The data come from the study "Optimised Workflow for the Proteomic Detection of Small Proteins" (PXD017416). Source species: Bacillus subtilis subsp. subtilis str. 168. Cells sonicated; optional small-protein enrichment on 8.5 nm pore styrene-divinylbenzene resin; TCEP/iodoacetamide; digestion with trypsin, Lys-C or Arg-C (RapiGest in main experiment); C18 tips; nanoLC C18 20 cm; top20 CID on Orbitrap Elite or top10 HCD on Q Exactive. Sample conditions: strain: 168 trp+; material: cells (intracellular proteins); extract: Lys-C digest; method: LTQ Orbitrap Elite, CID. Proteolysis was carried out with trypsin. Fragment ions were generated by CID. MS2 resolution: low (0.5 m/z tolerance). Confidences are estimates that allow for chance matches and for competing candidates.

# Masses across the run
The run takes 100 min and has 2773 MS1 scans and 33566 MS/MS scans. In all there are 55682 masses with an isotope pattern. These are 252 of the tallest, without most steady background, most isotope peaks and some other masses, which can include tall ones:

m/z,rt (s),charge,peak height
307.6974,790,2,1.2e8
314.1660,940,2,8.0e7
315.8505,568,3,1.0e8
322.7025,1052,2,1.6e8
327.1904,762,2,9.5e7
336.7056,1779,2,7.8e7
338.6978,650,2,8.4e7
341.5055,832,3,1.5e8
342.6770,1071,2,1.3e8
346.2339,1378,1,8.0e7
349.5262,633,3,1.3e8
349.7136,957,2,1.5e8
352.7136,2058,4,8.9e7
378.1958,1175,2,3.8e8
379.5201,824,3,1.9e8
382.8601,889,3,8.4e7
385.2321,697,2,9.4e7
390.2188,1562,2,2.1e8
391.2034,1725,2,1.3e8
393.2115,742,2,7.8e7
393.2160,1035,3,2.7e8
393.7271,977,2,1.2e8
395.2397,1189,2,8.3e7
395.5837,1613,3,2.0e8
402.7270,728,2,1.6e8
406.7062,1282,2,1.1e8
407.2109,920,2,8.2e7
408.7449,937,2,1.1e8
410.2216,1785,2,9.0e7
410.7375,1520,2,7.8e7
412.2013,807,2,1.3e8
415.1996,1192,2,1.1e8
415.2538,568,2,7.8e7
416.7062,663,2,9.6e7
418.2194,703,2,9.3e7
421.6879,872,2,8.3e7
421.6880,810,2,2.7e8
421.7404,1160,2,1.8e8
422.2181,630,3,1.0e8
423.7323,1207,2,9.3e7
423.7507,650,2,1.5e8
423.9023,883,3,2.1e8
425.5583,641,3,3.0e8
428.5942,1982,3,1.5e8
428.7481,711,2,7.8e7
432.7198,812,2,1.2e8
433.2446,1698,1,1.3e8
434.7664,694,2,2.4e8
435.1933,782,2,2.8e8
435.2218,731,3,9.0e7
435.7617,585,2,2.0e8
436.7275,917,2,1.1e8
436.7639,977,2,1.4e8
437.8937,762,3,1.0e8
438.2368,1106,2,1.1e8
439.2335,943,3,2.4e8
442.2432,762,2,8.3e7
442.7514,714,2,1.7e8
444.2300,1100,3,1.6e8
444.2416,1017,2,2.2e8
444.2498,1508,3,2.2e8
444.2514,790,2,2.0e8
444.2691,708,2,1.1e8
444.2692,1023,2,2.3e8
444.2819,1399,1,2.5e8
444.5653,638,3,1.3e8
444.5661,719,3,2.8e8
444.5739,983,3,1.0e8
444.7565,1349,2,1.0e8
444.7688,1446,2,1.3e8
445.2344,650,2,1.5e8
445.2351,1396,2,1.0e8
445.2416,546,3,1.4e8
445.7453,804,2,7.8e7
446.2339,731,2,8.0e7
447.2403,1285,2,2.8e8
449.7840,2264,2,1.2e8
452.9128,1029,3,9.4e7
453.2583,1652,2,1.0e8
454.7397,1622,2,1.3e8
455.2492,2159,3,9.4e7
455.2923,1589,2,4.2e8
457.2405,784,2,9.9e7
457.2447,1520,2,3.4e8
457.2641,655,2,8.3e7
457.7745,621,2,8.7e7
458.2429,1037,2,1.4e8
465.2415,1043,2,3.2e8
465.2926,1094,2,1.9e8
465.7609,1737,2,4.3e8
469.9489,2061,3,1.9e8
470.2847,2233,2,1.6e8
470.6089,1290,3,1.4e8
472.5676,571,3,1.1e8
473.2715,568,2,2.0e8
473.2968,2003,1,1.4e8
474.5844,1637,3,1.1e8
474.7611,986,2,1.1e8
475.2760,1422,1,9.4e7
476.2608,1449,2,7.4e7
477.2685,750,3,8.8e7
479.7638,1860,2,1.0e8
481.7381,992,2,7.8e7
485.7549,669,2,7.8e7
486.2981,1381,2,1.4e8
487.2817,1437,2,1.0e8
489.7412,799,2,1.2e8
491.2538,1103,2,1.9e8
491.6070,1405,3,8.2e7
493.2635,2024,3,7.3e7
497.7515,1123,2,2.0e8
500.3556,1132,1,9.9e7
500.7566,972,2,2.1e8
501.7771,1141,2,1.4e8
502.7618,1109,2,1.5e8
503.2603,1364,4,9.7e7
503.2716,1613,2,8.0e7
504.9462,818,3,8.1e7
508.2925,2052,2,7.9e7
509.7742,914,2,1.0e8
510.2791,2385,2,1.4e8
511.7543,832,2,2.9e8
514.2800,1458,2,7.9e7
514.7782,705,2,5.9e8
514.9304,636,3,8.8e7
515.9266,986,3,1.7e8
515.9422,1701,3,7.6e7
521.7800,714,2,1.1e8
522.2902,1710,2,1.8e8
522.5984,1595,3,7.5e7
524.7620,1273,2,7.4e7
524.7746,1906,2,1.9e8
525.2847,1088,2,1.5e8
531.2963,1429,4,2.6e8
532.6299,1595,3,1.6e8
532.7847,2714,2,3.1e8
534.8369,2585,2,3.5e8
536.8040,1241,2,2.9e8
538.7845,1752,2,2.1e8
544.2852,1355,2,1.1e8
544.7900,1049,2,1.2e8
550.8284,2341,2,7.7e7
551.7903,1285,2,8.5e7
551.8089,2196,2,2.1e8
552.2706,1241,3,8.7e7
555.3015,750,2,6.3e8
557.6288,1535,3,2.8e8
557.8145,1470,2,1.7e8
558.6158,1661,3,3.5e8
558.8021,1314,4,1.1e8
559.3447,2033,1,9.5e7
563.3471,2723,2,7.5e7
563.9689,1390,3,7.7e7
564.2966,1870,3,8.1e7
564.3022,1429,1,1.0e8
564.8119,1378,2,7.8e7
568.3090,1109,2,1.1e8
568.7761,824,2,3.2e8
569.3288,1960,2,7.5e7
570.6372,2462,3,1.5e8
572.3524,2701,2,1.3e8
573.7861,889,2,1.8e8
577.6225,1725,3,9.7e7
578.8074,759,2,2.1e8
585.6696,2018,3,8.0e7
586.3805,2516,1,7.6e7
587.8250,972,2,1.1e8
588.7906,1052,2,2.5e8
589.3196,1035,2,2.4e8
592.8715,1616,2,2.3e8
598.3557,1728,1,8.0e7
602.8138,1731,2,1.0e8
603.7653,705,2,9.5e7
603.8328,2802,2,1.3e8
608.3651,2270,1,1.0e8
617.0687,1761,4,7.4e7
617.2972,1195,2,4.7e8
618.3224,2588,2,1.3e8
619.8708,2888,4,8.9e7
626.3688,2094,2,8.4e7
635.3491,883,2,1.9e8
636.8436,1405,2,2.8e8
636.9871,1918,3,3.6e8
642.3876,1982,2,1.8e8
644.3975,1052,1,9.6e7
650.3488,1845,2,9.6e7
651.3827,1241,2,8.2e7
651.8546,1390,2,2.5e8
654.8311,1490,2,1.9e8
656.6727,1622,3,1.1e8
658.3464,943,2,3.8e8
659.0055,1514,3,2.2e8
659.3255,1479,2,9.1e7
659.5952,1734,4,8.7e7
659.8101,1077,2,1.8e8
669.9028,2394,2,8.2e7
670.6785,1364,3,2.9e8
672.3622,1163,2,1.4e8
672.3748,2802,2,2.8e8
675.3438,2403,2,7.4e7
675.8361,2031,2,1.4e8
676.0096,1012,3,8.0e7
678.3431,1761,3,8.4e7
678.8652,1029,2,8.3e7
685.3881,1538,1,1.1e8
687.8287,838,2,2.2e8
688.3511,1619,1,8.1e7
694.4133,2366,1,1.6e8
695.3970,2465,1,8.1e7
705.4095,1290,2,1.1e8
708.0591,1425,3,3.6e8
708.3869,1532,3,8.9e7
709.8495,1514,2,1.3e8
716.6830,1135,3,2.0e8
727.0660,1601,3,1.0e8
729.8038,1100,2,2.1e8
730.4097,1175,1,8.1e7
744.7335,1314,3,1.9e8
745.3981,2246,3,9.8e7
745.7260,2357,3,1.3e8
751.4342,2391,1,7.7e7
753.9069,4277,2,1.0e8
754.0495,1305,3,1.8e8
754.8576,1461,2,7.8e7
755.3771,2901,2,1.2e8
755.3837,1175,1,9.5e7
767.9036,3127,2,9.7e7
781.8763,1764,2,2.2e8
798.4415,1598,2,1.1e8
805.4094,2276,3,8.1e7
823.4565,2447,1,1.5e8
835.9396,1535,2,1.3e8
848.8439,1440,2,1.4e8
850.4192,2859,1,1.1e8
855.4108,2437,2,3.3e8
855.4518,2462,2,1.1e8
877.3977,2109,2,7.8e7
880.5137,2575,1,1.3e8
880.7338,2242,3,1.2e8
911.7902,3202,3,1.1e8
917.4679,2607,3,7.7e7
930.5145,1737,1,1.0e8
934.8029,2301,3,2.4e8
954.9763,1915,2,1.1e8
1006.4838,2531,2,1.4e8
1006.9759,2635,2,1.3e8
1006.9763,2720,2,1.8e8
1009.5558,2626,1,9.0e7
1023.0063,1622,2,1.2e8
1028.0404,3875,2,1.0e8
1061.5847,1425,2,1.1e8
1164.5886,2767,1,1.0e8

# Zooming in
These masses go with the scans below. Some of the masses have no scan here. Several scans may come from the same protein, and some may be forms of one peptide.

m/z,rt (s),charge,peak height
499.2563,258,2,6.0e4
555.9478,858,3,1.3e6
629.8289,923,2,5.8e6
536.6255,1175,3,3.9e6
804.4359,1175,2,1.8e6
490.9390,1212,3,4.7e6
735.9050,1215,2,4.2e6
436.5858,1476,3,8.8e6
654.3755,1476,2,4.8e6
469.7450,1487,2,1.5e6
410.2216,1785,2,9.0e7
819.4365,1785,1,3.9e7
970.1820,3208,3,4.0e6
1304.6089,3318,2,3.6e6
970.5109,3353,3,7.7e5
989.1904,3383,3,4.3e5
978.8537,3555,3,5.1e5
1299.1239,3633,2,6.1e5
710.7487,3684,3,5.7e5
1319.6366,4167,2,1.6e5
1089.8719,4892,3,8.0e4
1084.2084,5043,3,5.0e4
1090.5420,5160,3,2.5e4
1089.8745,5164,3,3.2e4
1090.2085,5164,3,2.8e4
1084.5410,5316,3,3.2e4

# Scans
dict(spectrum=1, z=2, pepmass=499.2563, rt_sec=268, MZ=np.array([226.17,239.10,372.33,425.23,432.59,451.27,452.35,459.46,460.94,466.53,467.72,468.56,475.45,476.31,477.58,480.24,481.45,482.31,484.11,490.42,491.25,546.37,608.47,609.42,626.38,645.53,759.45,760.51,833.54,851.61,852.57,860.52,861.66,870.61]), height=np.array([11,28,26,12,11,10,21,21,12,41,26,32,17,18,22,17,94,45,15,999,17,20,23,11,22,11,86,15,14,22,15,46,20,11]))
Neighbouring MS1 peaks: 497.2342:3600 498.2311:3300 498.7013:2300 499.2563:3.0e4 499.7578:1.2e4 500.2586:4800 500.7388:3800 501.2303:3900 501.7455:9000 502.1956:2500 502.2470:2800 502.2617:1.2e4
Interpreted peaks: y3 +PQK (372.33) | y4 +S (459.46) | y5 +S (546.37) | y7 +NV (759.45) | y8 +T (860.52) | b2 +HT (239.10) | b4 +NV (452.35) | b6 +SS (626.38) | b8 +PQ (851.61) | b6-H2O (608.47) | p-H2O++ (490.42) | y7 isotope (760.51) | b8 isotope (852.57) | y8 isotope (861.66)
ID: HTNVSSPQK
Estimated confidence: confident

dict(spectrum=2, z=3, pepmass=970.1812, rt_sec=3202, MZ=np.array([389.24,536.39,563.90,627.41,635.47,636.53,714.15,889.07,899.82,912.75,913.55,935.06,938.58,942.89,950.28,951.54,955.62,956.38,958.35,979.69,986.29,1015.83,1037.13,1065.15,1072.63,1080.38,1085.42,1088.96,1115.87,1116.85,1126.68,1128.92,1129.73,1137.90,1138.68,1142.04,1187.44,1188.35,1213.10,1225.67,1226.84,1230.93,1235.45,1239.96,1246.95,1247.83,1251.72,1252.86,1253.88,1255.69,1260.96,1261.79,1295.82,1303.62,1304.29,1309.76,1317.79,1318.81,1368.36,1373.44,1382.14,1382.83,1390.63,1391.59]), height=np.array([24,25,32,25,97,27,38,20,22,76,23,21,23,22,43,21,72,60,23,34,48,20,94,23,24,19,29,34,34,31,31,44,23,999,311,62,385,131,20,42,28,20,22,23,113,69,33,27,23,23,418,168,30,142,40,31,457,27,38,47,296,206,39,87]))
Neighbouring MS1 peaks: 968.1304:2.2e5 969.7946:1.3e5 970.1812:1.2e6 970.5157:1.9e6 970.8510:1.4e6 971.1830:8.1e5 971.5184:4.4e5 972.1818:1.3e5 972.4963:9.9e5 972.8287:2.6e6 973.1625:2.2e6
Interpreted peaks: y3 +LEK (389.24) | y4 +F (536.39) | y5 +V (635.47) | y8 +TSD (938.58) | y9 +F (1085.42) | b6 (627.41) | b10 (979.69) | b11 +F (1126.68) | b12 +V (1225.67) | b17++ (912.75) | b21++ (1137.90) | b22++ +V (1187.44) | b23++ +F (1260.96) | b25++ +LE (1382.14) | y5 isotope (636.53) | b12 isotope (1226.84)
ID: TGLQARPAALFVQEANRFTSDVFLEK
Estimated confidence: confident

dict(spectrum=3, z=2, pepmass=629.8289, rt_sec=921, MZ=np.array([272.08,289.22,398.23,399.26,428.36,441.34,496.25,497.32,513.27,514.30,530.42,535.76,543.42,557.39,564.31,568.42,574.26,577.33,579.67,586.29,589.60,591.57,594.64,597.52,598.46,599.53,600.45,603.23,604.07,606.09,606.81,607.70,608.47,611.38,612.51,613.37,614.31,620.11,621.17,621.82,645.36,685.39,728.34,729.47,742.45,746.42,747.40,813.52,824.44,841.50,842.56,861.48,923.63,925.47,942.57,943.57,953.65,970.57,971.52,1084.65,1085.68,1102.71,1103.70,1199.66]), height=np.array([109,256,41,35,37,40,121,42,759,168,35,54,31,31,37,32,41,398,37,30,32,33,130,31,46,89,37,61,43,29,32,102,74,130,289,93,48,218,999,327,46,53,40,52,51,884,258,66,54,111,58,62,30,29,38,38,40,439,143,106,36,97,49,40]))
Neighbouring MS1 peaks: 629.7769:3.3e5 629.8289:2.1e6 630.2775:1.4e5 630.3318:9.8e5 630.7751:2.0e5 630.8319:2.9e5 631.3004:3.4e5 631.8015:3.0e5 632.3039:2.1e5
Interpreted peaks: y2 +NR (289.22) | y5 +GVE (574.26) | y6 +A (645.36) | y7 +T (746.42) | y8 +D (861.48) | y11 +GAL (1102.71) | b4 (398.23) | b5 +D (513.27) | b7 +TA (685.39) | b8 +G (742.45) | b9 +V (841.50) | b10 +E (970.57) | b11 +N (1084.65) | y5-NH3 (557.39) | y7-H2O (728.34) | y7-NH3 (729.47) | b5-NH3 (496.25) | b9-NH3 (824.44) | a9 (813.52) | a10 (942.57) | p-H2O++ (621.17) | b5-NH3 isotope (497.32) | b5 isotope (514.30) | y7 isotope (747.40) | b9 isotope (842.56) | b10 isotope (971.52) | b11 isotope (1085.68) | y11 isotope (1103.70)
ID: RGALDTAGVENR
Estimated confidence: confident

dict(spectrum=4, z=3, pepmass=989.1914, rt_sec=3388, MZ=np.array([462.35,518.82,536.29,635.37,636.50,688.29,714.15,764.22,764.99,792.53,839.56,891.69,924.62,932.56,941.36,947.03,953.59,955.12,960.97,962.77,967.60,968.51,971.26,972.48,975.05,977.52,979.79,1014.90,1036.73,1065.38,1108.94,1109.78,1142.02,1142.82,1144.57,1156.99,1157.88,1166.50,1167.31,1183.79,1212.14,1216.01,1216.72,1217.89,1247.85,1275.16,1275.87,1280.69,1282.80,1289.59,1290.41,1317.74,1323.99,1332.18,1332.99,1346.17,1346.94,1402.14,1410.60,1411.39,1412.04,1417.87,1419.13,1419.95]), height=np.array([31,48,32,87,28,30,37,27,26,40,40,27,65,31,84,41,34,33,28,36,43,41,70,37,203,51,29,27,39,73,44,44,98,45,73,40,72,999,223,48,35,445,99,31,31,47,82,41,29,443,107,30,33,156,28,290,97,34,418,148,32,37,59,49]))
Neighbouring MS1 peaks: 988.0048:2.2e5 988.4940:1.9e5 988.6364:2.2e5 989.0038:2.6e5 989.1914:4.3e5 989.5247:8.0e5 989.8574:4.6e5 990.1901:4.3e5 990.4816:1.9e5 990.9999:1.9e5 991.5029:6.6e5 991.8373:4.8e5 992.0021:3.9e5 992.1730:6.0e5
Relative to scan 2, the neutral mass is about 57.03 Da heavier. The peaks in common include that scan's y4 and y5. Moved by the same mass, divided by the ion's charge: that scan's b10 to 1036.73, b11 to 1183.79, b12 to 1282.80, b17++ to 941.36, b21++ to 1166.50.
Interpreted peaks: y4 (536.29) | y5 +V (635.37) | y20++ (1142.02) | b10 (1036.73) | b11 +F (1183.79) | b12 +V (1282.80) | b17++ (941.36) | b21++ (1166.50) | b22++ +V (1216.01) | b23++ +F (1289.59) | b24++ +L (1346.17) | b25++ or b13 (1410.60) | y5 isotope (636.50)
ID: (+57.02)-TGLQARPAALFVQEANRFTSDVFLEK
Estimated confidence: possible

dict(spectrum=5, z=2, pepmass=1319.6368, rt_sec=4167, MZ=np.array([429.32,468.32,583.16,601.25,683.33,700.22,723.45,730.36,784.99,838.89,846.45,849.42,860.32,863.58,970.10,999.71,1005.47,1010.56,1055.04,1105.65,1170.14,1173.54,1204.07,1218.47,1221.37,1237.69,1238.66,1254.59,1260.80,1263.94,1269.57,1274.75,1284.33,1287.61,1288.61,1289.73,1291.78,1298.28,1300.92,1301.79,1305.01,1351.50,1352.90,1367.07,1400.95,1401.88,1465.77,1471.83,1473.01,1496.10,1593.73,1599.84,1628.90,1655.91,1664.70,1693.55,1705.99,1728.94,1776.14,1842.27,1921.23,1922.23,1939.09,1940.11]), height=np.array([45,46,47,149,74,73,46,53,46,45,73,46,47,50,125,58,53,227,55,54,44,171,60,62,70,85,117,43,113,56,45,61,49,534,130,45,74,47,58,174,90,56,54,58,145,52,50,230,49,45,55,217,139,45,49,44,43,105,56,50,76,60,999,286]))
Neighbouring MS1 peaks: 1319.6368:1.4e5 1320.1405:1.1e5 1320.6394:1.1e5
Interpreted peaks: y8 (863.58) | y9 +F (1010.56) | y10 +Y (1173.54) | y11 +N (1287.61) | y12 +I (1400.95) | y13 +A (1471.83) | y14 +Q (1599.84) | y15 +E (1728.94) | y17 +PL (1939.09) | y17++ (970.10) | y20++ +GDV (1105.65) | y21++ +E (1170.14) | b3 +(+57.02)-LEE (429.32) | b5 +GD (601.25) | b6 +V (700.22) | b11 (1238.66) | b13 +IN (1465.77) | b14 +Y (1628.90) | y8-NH3 (846.45) | y11-H2O (1269.57) | b4-H2O (468.32) | b5-H2O (583.16) | y11 isotope (1288.61) | y12 isotope (1401.88) | y13 isotope (1473.01) | y17 isotope (1940.11)
ID: (+57.02)-LEEGDVPLEQAINYFQEGMALSK
Estimated confidence: possible
Close rivals: LE(+57.02)EGDVPLEQAINYFQEGMALSK (unlikely); LEE(+57.02)GDVPLEQAINYFQEGMALSK (unlikely)
The site of the modification is ambiguous.

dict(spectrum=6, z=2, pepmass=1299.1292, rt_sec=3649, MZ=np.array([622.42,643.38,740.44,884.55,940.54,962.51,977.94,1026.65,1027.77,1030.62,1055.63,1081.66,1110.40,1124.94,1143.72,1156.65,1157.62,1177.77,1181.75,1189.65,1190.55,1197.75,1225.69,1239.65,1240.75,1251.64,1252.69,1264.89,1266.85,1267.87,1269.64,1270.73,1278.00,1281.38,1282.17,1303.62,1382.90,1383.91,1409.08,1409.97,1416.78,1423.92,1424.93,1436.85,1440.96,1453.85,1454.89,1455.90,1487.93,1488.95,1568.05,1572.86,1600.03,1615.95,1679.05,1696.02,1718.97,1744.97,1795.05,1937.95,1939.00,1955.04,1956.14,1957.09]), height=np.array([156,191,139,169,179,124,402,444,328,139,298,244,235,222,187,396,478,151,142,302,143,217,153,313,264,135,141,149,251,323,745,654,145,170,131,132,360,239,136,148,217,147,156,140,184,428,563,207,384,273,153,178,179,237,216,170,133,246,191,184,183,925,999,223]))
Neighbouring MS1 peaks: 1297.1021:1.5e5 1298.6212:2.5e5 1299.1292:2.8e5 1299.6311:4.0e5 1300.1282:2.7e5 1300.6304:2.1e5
Interpreted peaks: y6 (622.42) | y9 +FQE (1026.65) | y10 +Y (1189.65) | y11 +N (1303.62) | y12 +I (1416.78) | y13 +A (1487.93) | y14 +Q (1615.95) | y15 +E (1744.97) | y17 +PL (1955.04) | y17++ (977.94) | b6 (643.38) | b7 +P (740.44) | b11 (1181.75) | b15 (1718.97) | y9 isotope (1027.77) | y10 isotope (1190.55) | y13 isotope (1488.95) | y17 isotope (1956.14)
ID: LEEGDVPLEQAINYFQEGM(+15.99)ALSK
Estimated confidence: confident

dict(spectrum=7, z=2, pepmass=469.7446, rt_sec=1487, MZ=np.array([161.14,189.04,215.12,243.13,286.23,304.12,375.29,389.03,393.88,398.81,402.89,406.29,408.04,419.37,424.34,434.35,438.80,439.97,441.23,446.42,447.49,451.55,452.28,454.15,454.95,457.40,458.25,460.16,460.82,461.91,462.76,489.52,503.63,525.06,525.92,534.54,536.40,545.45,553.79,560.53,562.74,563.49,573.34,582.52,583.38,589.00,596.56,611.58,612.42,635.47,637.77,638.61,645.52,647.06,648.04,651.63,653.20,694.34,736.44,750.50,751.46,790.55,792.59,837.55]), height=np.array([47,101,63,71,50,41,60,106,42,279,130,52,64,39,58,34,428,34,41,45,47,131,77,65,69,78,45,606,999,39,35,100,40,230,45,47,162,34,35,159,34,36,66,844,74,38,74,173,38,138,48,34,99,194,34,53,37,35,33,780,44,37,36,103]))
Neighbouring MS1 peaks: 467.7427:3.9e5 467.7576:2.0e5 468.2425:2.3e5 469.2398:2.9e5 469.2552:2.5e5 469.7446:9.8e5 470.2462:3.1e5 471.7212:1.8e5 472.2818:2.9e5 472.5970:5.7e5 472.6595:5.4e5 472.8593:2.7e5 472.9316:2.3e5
Interpreted peaks: y4 (536.40) | y5 +V (635.47) | y6 +D (750.50) | y7 +S (837.55) | b2 +TS (189.04) | b3 +D (304.12) | b7 (792.59) | b3-H2O (286.23) | b6-H2O (645.52) | a2 (161.14) | a4 (375.29) | p-H2O++ (460.82) | y6 isotope (751.46)
ID: TSDVFLEK
Estimated confidence: confident

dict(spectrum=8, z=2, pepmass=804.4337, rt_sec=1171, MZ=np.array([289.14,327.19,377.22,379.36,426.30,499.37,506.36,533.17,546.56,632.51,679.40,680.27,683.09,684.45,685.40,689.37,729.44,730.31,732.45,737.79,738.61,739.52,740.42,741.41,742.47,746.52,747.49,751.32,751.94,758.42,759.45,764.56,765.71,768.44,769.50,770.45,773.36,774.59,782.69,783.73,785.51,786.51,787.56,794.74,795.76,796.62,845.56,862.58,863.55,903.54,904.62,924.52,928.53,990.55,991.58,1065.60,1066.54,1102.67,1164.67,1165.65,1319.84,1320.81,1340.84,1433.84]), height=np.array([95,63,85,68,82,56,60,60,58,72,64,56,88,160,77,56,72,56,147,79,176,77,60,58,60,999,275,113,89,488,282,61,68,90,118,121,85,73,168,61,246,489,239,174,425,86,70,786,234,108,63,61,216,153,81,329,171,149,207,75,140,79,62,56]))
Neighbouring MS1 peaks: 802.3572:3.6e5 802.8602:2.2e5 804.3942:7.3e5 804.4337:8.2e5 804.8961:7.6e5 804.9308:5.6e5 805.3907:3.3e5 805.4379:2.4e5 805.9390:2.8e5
Compared with scan 3, the neutral mass is about 349.21 Da heavier. Shared peaks include that scan's y2, y7 and y11. Shifted by that mass: that scan's b5 to 862.58 (b8 here), b10 to 1319.84 (b13 here), b11 to 1433.84 (b14 here).
Interpreted peaks: y2 +NR (289.14) | y7 (746.52) | y11 (1102.67) | y13++ +VR (679.40) | b4 (506.36) | b8 (862.58) | b13 (1319.84) | b14 +N (1433.84) | y4-H2O (499.37) | y13-NH3 (1340.84) | b8-NH3 (845.56) | p-H2O++ (795.76) | b8 isotope (863.55) | b13 isotope (1320.81)
ID: HIVRGALDTAGVENR
Estimated confidence: confident

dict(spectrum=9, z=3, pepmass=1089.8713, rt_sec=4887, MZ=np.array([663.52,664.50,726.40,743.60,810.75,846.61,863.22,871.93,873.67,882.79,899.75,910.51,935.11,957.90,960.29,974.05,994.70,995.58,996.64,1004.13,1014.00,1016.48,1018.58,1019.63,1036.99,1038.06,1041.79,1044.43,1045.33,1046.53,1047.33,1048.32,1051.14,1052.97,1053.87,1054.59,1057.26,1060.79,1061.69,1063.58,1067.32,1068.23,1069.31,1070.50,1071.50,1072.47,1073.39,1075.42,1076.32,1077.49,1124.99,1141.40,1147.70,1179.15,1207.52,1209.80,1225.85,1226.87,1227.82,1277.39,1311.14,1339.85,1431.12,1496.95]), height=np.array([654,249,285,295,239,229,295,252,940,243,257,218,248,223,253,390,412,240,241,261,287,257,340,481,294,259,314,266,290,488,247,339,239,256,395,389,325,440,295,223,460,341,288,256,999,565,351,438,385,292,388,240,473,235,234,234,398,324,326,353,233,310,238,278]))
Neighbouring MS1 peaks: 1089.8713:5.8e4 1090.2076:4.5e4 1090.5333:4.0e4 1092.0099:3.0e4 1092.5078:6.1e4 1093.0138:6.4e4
Interpreted peaks: y7 (846.61) | y10 +GED (1147.70) | y21++ (1124.99) | y23++ +AV (1209.80) | b10 (1019.63) | b12 +ST (1207.52) | b20++ (996.64) | b21++ +Q (1060.79) | b26++ (1339.85)
ID: SIMGLM(+15.99)SLAVSTGTEVTLIAQGEDEQEALEK via the M+1 peak
Estimated confidence: unlikely

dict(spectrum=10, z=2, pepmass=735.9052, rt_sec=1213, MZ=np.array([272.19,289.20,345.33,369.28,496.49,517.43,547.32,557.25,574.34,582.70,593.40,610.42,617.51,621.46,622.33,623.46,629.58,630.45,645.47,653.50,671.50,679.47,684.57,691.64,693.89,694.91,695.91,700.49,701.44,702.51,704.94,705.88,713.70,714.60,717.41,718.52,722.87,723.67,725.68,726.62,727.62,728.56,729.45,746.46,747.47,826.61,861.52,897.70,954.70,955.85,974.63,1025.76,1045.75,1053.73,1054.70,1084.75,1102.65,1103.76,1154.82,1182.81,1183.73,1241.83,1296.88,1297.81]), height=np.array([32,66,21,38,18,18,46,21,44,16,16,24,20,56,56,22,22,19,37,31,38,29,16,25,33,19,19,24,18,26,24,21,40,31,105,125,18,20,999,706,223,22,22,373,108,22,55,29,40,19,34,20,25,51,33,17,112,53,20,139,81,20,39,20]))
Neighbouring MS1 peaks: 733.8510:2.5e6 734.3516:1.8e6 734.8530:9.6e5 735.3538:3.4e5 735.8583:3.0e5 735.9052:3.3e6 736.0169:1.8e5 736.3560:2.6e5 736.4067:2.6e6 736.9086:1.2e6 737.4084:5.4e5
Relative to scan 8, the neutral mass is about 137.06 Da lighter. The peaks in common include that scan's y2, y7, y11 and y13++. Shifted by that mass: that scan's b4 to 369.28 (b3 here), b8 to 725.68 (b7 here), b13 to 1182.81 (b12 here), b14 to 1296.88 (b13 here).
Interpreted peaks: y2 +NR (289.20) | y4 +VE (517.43) | y5 +G (574.34) | y6 +A (645.47) | y7 +T (746.46) | y8 +D (861.52) | y9 +L (974.63) | y10 +A (1045.75) | y11 +G (1102.65) | y13++ +VR (679.47) | b3 +IVR (369.28) | b6 +GAL (610.42) | b7 +D (725.68) | b8 +T (826.61) | b9 +A (897.70) | b10 +G (954.70) | b11 +V (1053.73) | b12 +E (1182.81) | b13 +N (1296.88) | y2-NH3 (272.19) | y7-NH3 (729.45) | a11 (1025.76) | a12 (1154.82) | y7 isotope (747.47) | b10 isotope (955.85) | b11 isotope (1054.70) | y11 isotope (1103.76) | b12 isotope (1183.73) | b13 isotope (1297.81)
ID: IVRGALDTAGVENR
Estimated confidence: confident

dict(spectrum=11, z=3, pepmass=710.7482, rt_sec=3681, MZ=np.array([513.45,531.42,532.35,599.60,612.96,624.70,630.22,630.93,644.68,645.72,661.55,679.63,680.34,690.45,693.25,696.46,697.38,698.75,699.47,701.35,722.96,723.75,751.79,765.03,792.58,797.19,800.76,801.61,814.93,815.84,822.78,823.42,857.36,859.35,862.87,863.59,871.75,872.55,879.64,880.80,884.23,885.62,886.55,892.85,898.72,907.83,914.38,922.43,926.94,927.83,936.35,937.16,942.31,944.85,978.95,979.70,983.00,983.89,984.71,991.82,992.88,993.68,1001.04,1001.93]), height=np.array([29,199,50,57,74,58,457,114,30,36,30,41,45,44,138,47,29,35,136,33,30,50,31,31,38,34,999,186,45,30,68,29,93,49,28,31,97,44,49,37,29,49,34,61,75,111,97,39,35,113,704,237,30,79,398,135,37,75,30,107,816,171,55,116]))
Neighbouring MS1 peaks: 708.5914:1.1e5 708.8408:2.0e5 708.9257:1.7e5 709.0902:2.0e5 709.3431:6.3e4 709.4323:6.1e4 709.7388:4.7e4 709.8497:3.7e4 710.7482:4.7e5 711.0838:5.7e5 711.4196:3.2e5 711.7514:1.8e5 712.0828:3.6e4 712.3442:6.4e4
Interpreted peaks: y5 (531.42) | y16+++ (630.22) | b13++ (800.76) | b14++ +I (857.36) | b15++ +T (907.83) | b16++ +G (936.35) | b17++ +L (992.88) | y5 isotope (532.35)
ID: LENLSERLIRLFDITGLK
Estimated confidence: probable

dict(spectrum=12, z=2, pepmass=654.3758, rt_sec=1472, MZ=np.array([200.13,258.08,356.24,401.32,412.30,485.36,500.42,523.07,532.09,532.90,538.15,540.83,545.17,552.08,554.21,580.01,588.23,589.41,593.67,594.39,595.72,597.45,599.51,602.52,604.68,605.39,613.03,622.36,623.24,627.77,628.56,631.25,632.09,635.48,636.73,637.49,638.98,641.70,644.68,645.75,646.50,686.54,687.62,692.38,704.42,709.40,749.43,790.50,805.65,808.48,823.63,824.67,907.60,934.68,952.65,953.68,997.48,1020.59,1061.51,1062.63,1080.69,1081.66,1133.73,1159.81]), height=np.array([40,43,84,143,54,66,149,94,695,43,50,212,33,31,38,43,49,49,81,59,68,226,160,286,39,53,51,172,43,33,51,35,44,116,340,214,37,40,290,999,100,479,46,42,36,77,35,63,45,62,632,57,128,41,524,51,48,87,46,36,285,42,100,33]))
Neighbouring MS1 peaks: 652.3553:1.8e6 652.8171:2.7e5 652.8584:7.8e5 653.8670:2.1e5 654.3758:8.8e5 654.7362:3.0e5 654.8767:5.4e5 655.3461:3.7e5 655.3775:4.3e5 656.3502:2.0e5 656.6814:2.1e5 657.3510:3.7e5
Interpreted peaks: y3 +LIR (401.32) | y4 +V (500.42) | y5 +V (599.51) | y6 +S (686.54) | y7 +H (823.63) | y7++ (412.30) | y8 +E (952.65) | y9 +Q (1080.69) | y9++ (540.83) | y10++ +L (597.45) | b3 +NLQ (356.24) | b4 +E (485.36) | b5 +H (622.36) | b6 +S (709.40) | b7 +V (808.48) | b8 +V (907.60) | b9 +L (1020.59) | b10 +I (1133.73) | y7-H2O (805.65) | y8-H2O (934.68) | y9-H2O++ (532.09) | b5-NH3 (605.39) | b6-NH3 (692.38) | b7-H2O (790.50) | a2 (200.13) | a5 (594.39) | p-H2O++ (645.75) | b5 isotope (623.24) | y6 isotope (687.62) | y7 isotope (824.67) | y8 isotope (953.68) | y9 isotope (1081.66)
ID: NLQEHSVVLIR
Estimated confidence: confident

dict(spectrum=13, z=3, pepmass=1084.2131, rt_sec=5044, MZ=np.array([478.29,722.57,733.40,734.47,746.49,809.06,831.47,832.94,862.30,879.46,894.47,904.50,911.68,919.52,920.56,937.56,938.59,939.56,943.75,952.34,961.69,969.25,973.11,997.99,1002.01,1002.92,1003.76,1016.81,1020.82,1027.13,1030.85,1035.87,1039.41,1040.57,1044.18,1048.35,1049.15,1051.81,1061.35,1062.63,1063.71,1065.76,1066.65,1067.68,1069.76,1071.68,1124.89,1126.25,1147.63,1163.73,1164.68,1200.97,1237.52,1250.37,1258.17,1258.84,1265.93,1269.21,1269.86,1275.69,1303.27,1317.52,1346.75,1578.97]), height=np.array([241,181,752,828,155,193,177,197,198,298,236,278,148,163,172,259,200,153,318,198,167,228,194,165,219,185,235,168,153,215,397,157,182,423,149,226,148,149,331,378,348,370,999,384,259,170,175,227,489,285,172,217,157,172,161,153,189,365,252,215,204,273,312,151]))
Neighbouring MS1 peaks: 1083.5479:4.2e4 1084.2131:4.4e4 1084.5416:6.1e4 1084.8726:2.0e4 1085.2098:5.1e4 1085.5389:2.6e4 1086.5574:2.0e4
Interpreted peaks: y8 (961.69) | y10 +GE (1147.63) | y11 +Q (1275.69) | y12 +A (1346.75) | y18++ (1002.01) | y19++ +G (1030.85) | y21++ +ST (1124.89) | b9 (904.50) | b10 +V (1003.76) | a12 (1163.73)
ID: SIMGLMSLAVSTGTEVTLIAQGEDEQEALEK
Estimated confidence: probable

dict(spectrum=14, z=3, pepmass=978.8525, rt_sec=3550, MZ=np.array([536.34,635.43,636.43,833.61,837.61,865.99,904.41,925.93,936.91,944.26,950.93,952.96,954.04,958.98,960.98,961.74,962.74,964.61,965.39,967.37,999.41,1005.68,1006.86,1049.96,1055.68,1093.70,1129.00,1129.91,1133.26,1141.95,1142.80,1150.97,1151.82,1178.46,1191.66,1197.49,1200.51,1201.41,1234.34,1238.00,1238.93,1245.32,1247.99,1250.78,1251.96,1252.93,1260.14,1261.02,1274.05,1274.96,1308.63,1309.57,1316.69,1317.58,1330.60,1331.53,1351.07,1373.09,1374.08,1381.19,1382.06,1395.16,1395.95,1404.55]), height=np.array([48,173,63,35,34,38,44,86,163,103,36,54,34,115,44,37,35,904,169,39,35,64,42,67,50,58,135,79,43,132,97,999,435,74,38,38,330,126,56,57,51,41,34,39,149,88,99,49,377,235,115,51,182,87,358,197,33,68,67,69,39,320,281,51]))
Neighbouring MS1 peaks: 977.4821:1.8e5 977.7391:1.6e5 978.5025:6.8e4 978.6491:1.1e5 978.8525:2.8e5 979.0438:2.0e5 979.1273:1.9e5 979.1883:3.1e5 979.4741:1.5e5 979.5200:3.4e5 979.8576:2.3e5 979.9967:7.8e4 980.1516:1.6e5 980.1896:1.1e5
Interpreted peaks: y4 (536.34) | y5 +V (635.43) | y25+++ (936.91) | b10 (1005.68) | b12 +FV (1251.96) | b17++ (925.93) | b21++ (1150.97) | b22++ +V (1200.51) | b23++ +F (1274.05) | b24++ +L (1330.60) | b25++ +E (1395.16) | y20++ or b21-H2O++ (1141.95) | b10 isotope (1006.86) | b12 isotope (1252.93)
ID: (+26.02)-TGLQARPAALFVQEANRFTSDVFLEK
Estimated confidence: unlikely

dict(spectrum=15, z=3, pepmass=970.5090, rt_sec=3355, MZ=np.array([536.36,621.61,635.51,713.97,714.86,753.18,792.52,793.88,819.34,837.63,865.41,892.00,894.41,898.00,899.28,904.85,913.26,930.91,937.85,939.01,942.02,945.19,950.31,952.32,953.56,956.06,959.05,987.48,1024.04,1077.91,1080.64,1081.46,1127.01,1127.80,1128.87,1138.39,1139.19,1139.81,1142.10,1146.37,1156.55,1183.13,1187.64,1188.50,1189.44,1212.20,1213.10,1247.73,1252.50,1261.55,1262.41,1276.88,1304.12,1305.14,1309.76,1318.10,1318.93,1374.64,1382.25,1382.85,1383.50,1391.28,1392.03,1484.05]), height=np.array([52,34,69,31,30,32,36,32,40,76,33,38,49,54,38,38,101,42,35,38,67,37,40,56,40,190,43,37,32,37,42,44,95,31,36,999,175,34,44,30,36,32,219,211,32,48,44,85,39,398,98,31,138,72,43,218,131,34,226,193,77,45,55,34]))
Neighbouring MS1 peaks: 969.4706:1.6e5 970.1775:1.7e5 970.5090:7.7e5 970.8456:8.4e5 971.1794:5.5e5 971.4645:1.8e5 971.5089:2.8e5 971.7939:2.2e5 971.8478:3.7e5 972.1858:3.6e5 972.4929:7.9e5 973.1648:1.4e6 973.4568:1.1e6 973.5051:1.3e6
Interpreted peaks: y4 (536.36) | y5 +V (635.51) | y7 +SD (837.63) | b11 (1127.01) | b14 +VQ(+0.98)E (1484.05) | b17++ +ANR (913.26) | b21++ (1138.39) | b22++ +V (1187.64) | b23++ +F (1261.55) | b24++ +L (1318.10) | b25++ +E (1382.25)
ID: TGLQARPAALFVQ(+0.98)EANRFTSDVFLEK
Estimated confidence: unlikely
Close rivals: TGLQ(+0.98)ARPAALFVQEANRFTSDVFLEK (unlikely); TGLQARPAALFVQEAN(+0.98)RFTSDVFLEK (unlikely)
The site of the modification is ambiguous.

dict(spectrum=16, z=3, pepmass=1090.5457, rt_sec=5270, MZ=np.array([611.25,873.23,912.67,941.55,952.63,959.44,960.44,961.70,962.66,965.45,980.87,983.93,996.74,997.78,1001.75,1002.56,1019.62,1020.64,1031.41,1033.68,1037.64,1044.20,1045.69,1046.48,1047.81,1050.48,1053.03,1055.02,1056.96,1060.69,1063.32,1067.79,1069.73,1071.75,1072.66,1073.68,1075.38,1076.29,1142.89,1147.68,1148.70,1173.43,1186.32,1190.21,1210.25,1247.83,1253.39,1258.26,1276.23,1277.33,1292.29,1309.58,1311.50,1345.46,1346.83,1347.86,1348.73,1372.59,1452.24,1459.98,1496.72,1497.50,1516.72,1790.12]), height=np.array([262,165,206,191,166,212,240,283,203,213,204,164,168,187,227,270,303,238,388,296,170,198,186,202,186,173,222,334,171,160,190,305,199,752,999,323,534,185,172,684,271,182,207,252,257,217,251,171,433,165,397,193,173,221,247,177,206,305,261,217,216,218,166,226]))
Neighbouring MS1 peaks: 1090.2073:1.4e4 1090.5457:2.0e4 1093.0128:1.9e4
Interpreted peaks: y8 (961.70) | y10 +GE (1147.68) | y12 +AQ (1346.83) | y13 +I (1459.98) | b10 (1019.62) | b20++ (996.74) | b21++ +Q (1060.69) | b29++ (1496.72) | b10-H2O (1001.75) | y8 isotope (962.66) | b10 isotope (1020.64) | y10 isotope (1148.70)
ID: SIMGLM(+15.99)SLAVSTGTEVTLIAQGEDEQEALEK via the M+3 peak
Estimated confidence: unlikely
Close rivals: SIM(+15.99)GLMSLAVSTGTEVTLIAQGEDEQEALEK via the M+3 peak (unlikely)
The site of the modification is ambiguous.

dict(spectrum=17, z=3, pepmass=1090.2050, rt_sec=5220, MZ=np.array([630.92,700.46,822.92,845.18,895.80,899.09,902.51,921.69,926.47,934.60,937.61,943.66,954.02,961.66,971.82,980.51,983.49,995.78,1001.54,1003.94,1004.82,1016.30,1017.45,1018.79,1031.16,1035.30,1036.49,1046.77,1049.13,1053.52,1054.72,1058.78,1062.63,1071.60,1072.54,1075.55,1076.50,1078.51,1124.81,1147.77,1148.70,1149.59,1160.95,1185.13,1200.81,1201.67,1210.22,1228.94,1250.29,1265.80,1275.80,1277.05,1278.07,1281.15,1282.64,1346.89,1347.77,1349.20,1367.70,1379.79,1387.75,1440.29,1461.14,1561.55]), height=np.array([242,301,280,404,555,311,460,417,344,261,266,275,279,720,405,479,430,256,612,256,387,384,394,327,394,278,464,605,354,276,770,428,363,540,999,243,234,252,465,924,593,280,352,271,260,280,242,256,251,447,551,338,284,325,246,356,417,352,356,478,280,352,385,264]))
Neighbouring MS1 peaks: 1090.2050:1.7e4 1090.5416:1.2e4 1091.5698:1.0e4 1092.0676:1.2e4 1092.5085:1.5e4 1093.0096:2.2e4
Interpreted peaks: y8 (961.66) | y10 +GE (1147.77) | y12 +AQ(+0.98) (1347.77) | y19++ (1031.16) | y23++ (1210.22) | y28++ (1461.14) | b28++ (1440.29) | b30++ +LE (1561.55) | b18-H2O++ (895.80) | y10 isotope (1148.70)
ID: SIM(+15.99)GLMSLAVSTGTEVTLIAQ(+0.98)GEDEQEALEK via the M+1 peak
Estimated confidence: possible
Close rivals: SIM(+15.99)GLMSLAVSTGTEVTLIAQGEDEQ(+0.98)EALEK via the M+1 peak (unlikely)

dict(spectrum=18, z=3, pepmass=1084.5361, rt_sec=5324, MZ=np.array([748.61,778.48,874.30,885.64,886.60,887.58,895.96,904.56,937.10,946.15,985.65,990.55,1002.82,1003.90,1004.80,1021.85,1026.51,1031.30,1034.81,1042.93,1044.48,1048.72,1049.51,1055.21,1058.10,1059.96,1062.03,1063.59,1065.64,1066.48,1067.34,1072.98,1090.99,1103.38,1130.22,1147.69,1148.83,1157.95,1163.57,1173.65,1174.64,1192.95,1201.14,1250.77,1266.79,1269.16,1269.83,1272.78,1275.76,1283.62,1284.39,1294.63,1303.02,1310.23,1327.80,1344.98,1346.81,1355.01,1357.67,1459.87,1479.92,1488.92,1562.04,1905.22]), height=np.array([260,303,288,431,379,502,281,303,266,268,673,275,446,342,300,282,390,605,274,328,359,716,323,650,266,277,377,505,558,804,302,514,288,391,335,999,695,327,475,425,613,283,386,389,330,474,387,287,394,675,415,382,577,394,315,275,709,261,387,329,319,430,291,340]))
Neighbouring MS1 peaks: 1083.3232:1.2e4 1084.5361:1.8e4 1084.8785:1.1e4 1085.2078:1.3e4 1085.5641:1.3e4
Interpreted peaks: -
ID: unassigned

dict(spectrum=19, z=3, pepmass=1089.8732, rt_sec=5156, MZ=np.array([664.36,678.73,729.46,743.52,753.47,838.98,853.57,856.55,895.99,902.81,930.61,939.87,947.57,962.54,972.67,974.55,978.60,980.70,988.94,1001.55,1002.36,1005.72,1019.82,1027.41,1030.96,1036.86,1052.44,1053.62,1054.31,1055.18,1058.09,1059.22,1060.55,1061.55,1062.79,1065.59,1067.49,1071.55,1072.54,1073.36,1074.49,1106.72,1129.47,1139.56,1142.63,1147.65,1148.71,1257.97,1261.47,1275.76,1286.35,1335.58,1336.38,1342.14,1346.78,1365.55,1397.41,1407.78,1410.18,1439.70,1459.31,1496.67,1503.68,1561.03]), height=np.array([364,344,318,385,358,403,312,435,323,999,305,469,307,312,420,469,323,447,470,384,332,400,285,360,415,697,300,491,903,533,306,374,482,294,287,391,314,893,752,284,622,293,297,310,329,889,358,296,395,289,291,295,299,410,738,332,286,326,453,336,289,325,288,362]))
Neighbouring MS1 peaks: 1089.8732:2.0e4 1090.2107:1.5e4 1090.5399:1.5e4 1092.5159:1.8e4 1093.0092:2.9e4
Interpreted peaks: y10 (1147.65) | y12 +AQ (1346.78) | y19++ (1030.96) | b11 (1106.72) | b14 +TGT (1365.55) | b21++ (1060.55) | b28++ (1439.70) | b29++ +L (1496.67) | b30++ +E (1561.03) | y10-H2O (1129.47) | b25++ or y11 (1275.76) | y10 isotope (1148.71)
ID: SIM(+15.99)GLMSLAVSTGTEVTLIAQGEDEQEALEK via the M+1 peak
Estimated confidence: possible
Close rivals: SIMGLM(+15.99)SLAVSTGTEVTLIAQGEDEQEALEK via the M+1 peak (unlikely)
The site of the modification is ambiguous.

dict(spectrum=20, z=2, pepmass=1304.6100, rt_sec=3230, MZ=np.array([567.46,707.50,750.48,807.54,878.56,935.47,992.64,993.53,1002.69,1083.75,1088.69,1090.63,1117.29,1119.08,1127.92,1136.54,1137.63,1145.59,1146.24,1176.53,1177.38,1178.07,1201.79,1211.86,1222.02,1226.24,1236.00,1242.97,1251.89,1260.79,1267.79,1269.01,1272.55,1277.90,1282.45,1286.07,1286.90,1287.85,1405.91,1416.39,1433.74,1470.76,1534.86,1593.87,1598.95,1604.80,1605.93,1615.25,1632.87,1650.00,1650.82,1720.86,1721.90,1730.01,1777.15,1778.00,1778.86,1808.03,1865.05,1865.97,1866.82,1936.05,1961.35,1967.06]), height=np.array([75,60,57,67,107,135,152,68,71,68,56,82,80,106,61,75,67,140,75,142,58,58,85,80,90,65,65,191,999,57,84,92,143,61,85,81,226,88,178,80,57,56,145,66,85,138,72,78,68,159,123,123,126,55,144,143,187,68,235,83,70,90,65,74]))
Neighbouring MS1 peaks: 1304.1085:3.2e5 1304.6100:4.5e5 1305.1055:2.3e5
Interpreted peaks: -
ID: unidentified

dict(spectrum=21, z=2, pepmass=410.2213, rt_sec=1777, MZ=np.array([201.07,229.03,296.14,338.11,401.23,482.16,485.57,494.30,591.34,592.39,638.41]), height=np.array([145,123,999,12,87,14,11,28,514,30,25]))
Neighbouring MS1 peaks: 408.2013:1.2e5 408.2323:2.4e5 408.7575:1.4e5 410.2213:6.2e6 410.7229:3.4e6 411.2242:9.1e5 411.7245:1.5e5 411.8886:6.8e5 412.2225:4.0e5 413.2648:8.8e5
Interpreted peaks: y2 +RY (338.11) | y4 +GV (494.30) | y5 +P (591.34) | y5++ (296.14) | b2 +DL (229.03) | b5 +PGV (482.16) | b6 +R (638.41) | a2 (201.07) | p-H2O++ (401.23) | y5 isotope (592.39)
ID: DLPGVRY
Estimated confidence: confident

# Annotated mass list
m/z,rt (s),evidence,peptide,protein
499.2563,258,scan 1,HTNVSSPQK,rpsL
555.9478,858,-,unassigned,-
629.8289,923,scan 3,RGALDTAGVENR,rpsL
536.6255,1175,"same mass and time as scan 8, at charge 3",HIVRGALDTAGVENR,rpsL
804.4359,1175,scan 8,HIVRGALDTAGVENR,rpsL
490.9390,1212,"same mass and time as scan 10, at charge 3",IVRGALDTAGVENR,rpsL
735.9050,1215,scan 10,IVRGALDTAGVENR,rpsL
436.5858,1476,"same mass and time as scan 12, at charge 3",NLQEHSVVLIR,rpsL
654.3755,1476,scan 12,NLQEHSVVLIR,rpsL
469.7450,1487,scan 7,TSDVFLEK,crh
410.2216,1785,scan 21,DLPGVRY,rpsL
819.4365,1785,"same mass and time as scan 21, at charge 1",DLPGVRY,rpsL
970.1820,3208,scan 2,TGLQARPAALFVQEANRFTSDVFLEK,crh
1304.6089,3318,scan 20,unassigned,-
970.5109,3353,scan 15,TGLQARPAALFVQ(+0.98)EANRFTSDVFLEK (only a guess),"crh, if the peptide is right"
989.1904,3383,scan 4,(+57.02)-TGLQARPAALFVQEANRFTSDVFLEK (uncertain),"crh, if the peptide is right"
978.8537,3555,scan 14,(+26.02)-TGLQARPAALFVQEANRFTSDVFLEK (only a guess),"crh, if the peptide is right"
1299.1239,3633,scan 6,LEEGDVPLEQAINYFQEGM(+15.99)ALSK,xseB
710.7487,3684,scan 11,LENLSERLIRLFDITGLK,rsbV
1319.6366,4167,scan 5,(+57.02)-LEEGDVPLEQAINYFQEGMALSK (only a guess),"xseB, if the peptide is right"
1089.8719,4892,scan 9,SIMGLM(+15.99)SLAVSTGTEVTLIAQGEDEQEALEK via the M+1 peak (only a guess),"crh, if the peptide is right"
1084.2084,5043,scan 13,SIMGLMSLAVSTGTEVTLIAQGEDEQEALEK,crh
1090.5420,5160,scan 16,SIMGLM(+15.99)SLAVSTGTEVTLIAQGEDEQEALEK via the M+3 peak (only a guess),"crh, if the peptide is right"
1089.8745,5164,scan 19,SIM(+15.99)GLMSLAVSTGTEVTLIAQGEDEQEALEK via the M+1 peak (site uncertain),crh
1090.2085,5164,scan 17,SIM(+15.99)GLMSLAVSTGTEVTLIAQ(+0.98)GEDEQEALEK via the M+1 peak (only a guess),"crh, if the peptide is right"
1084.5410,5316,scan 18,unassigned,-

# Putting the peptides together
- Scans 1, 3, 8, 10, 12 and 21: 6 peptides of Small ribosomal subunit protein uS12 (rpsL, P21472). These scans cover residues 35-43, 86-96 and 102-123 of its 138 residues.
- Scans 2, 7, 13 and 19: 3 peptides of HPr-like protein Crh (crh, O06976). These scans cover residues 12-37 and 46-76 of its 85 residues. Scans 4, 9, 14, 15, 16 and 17 may belong here too.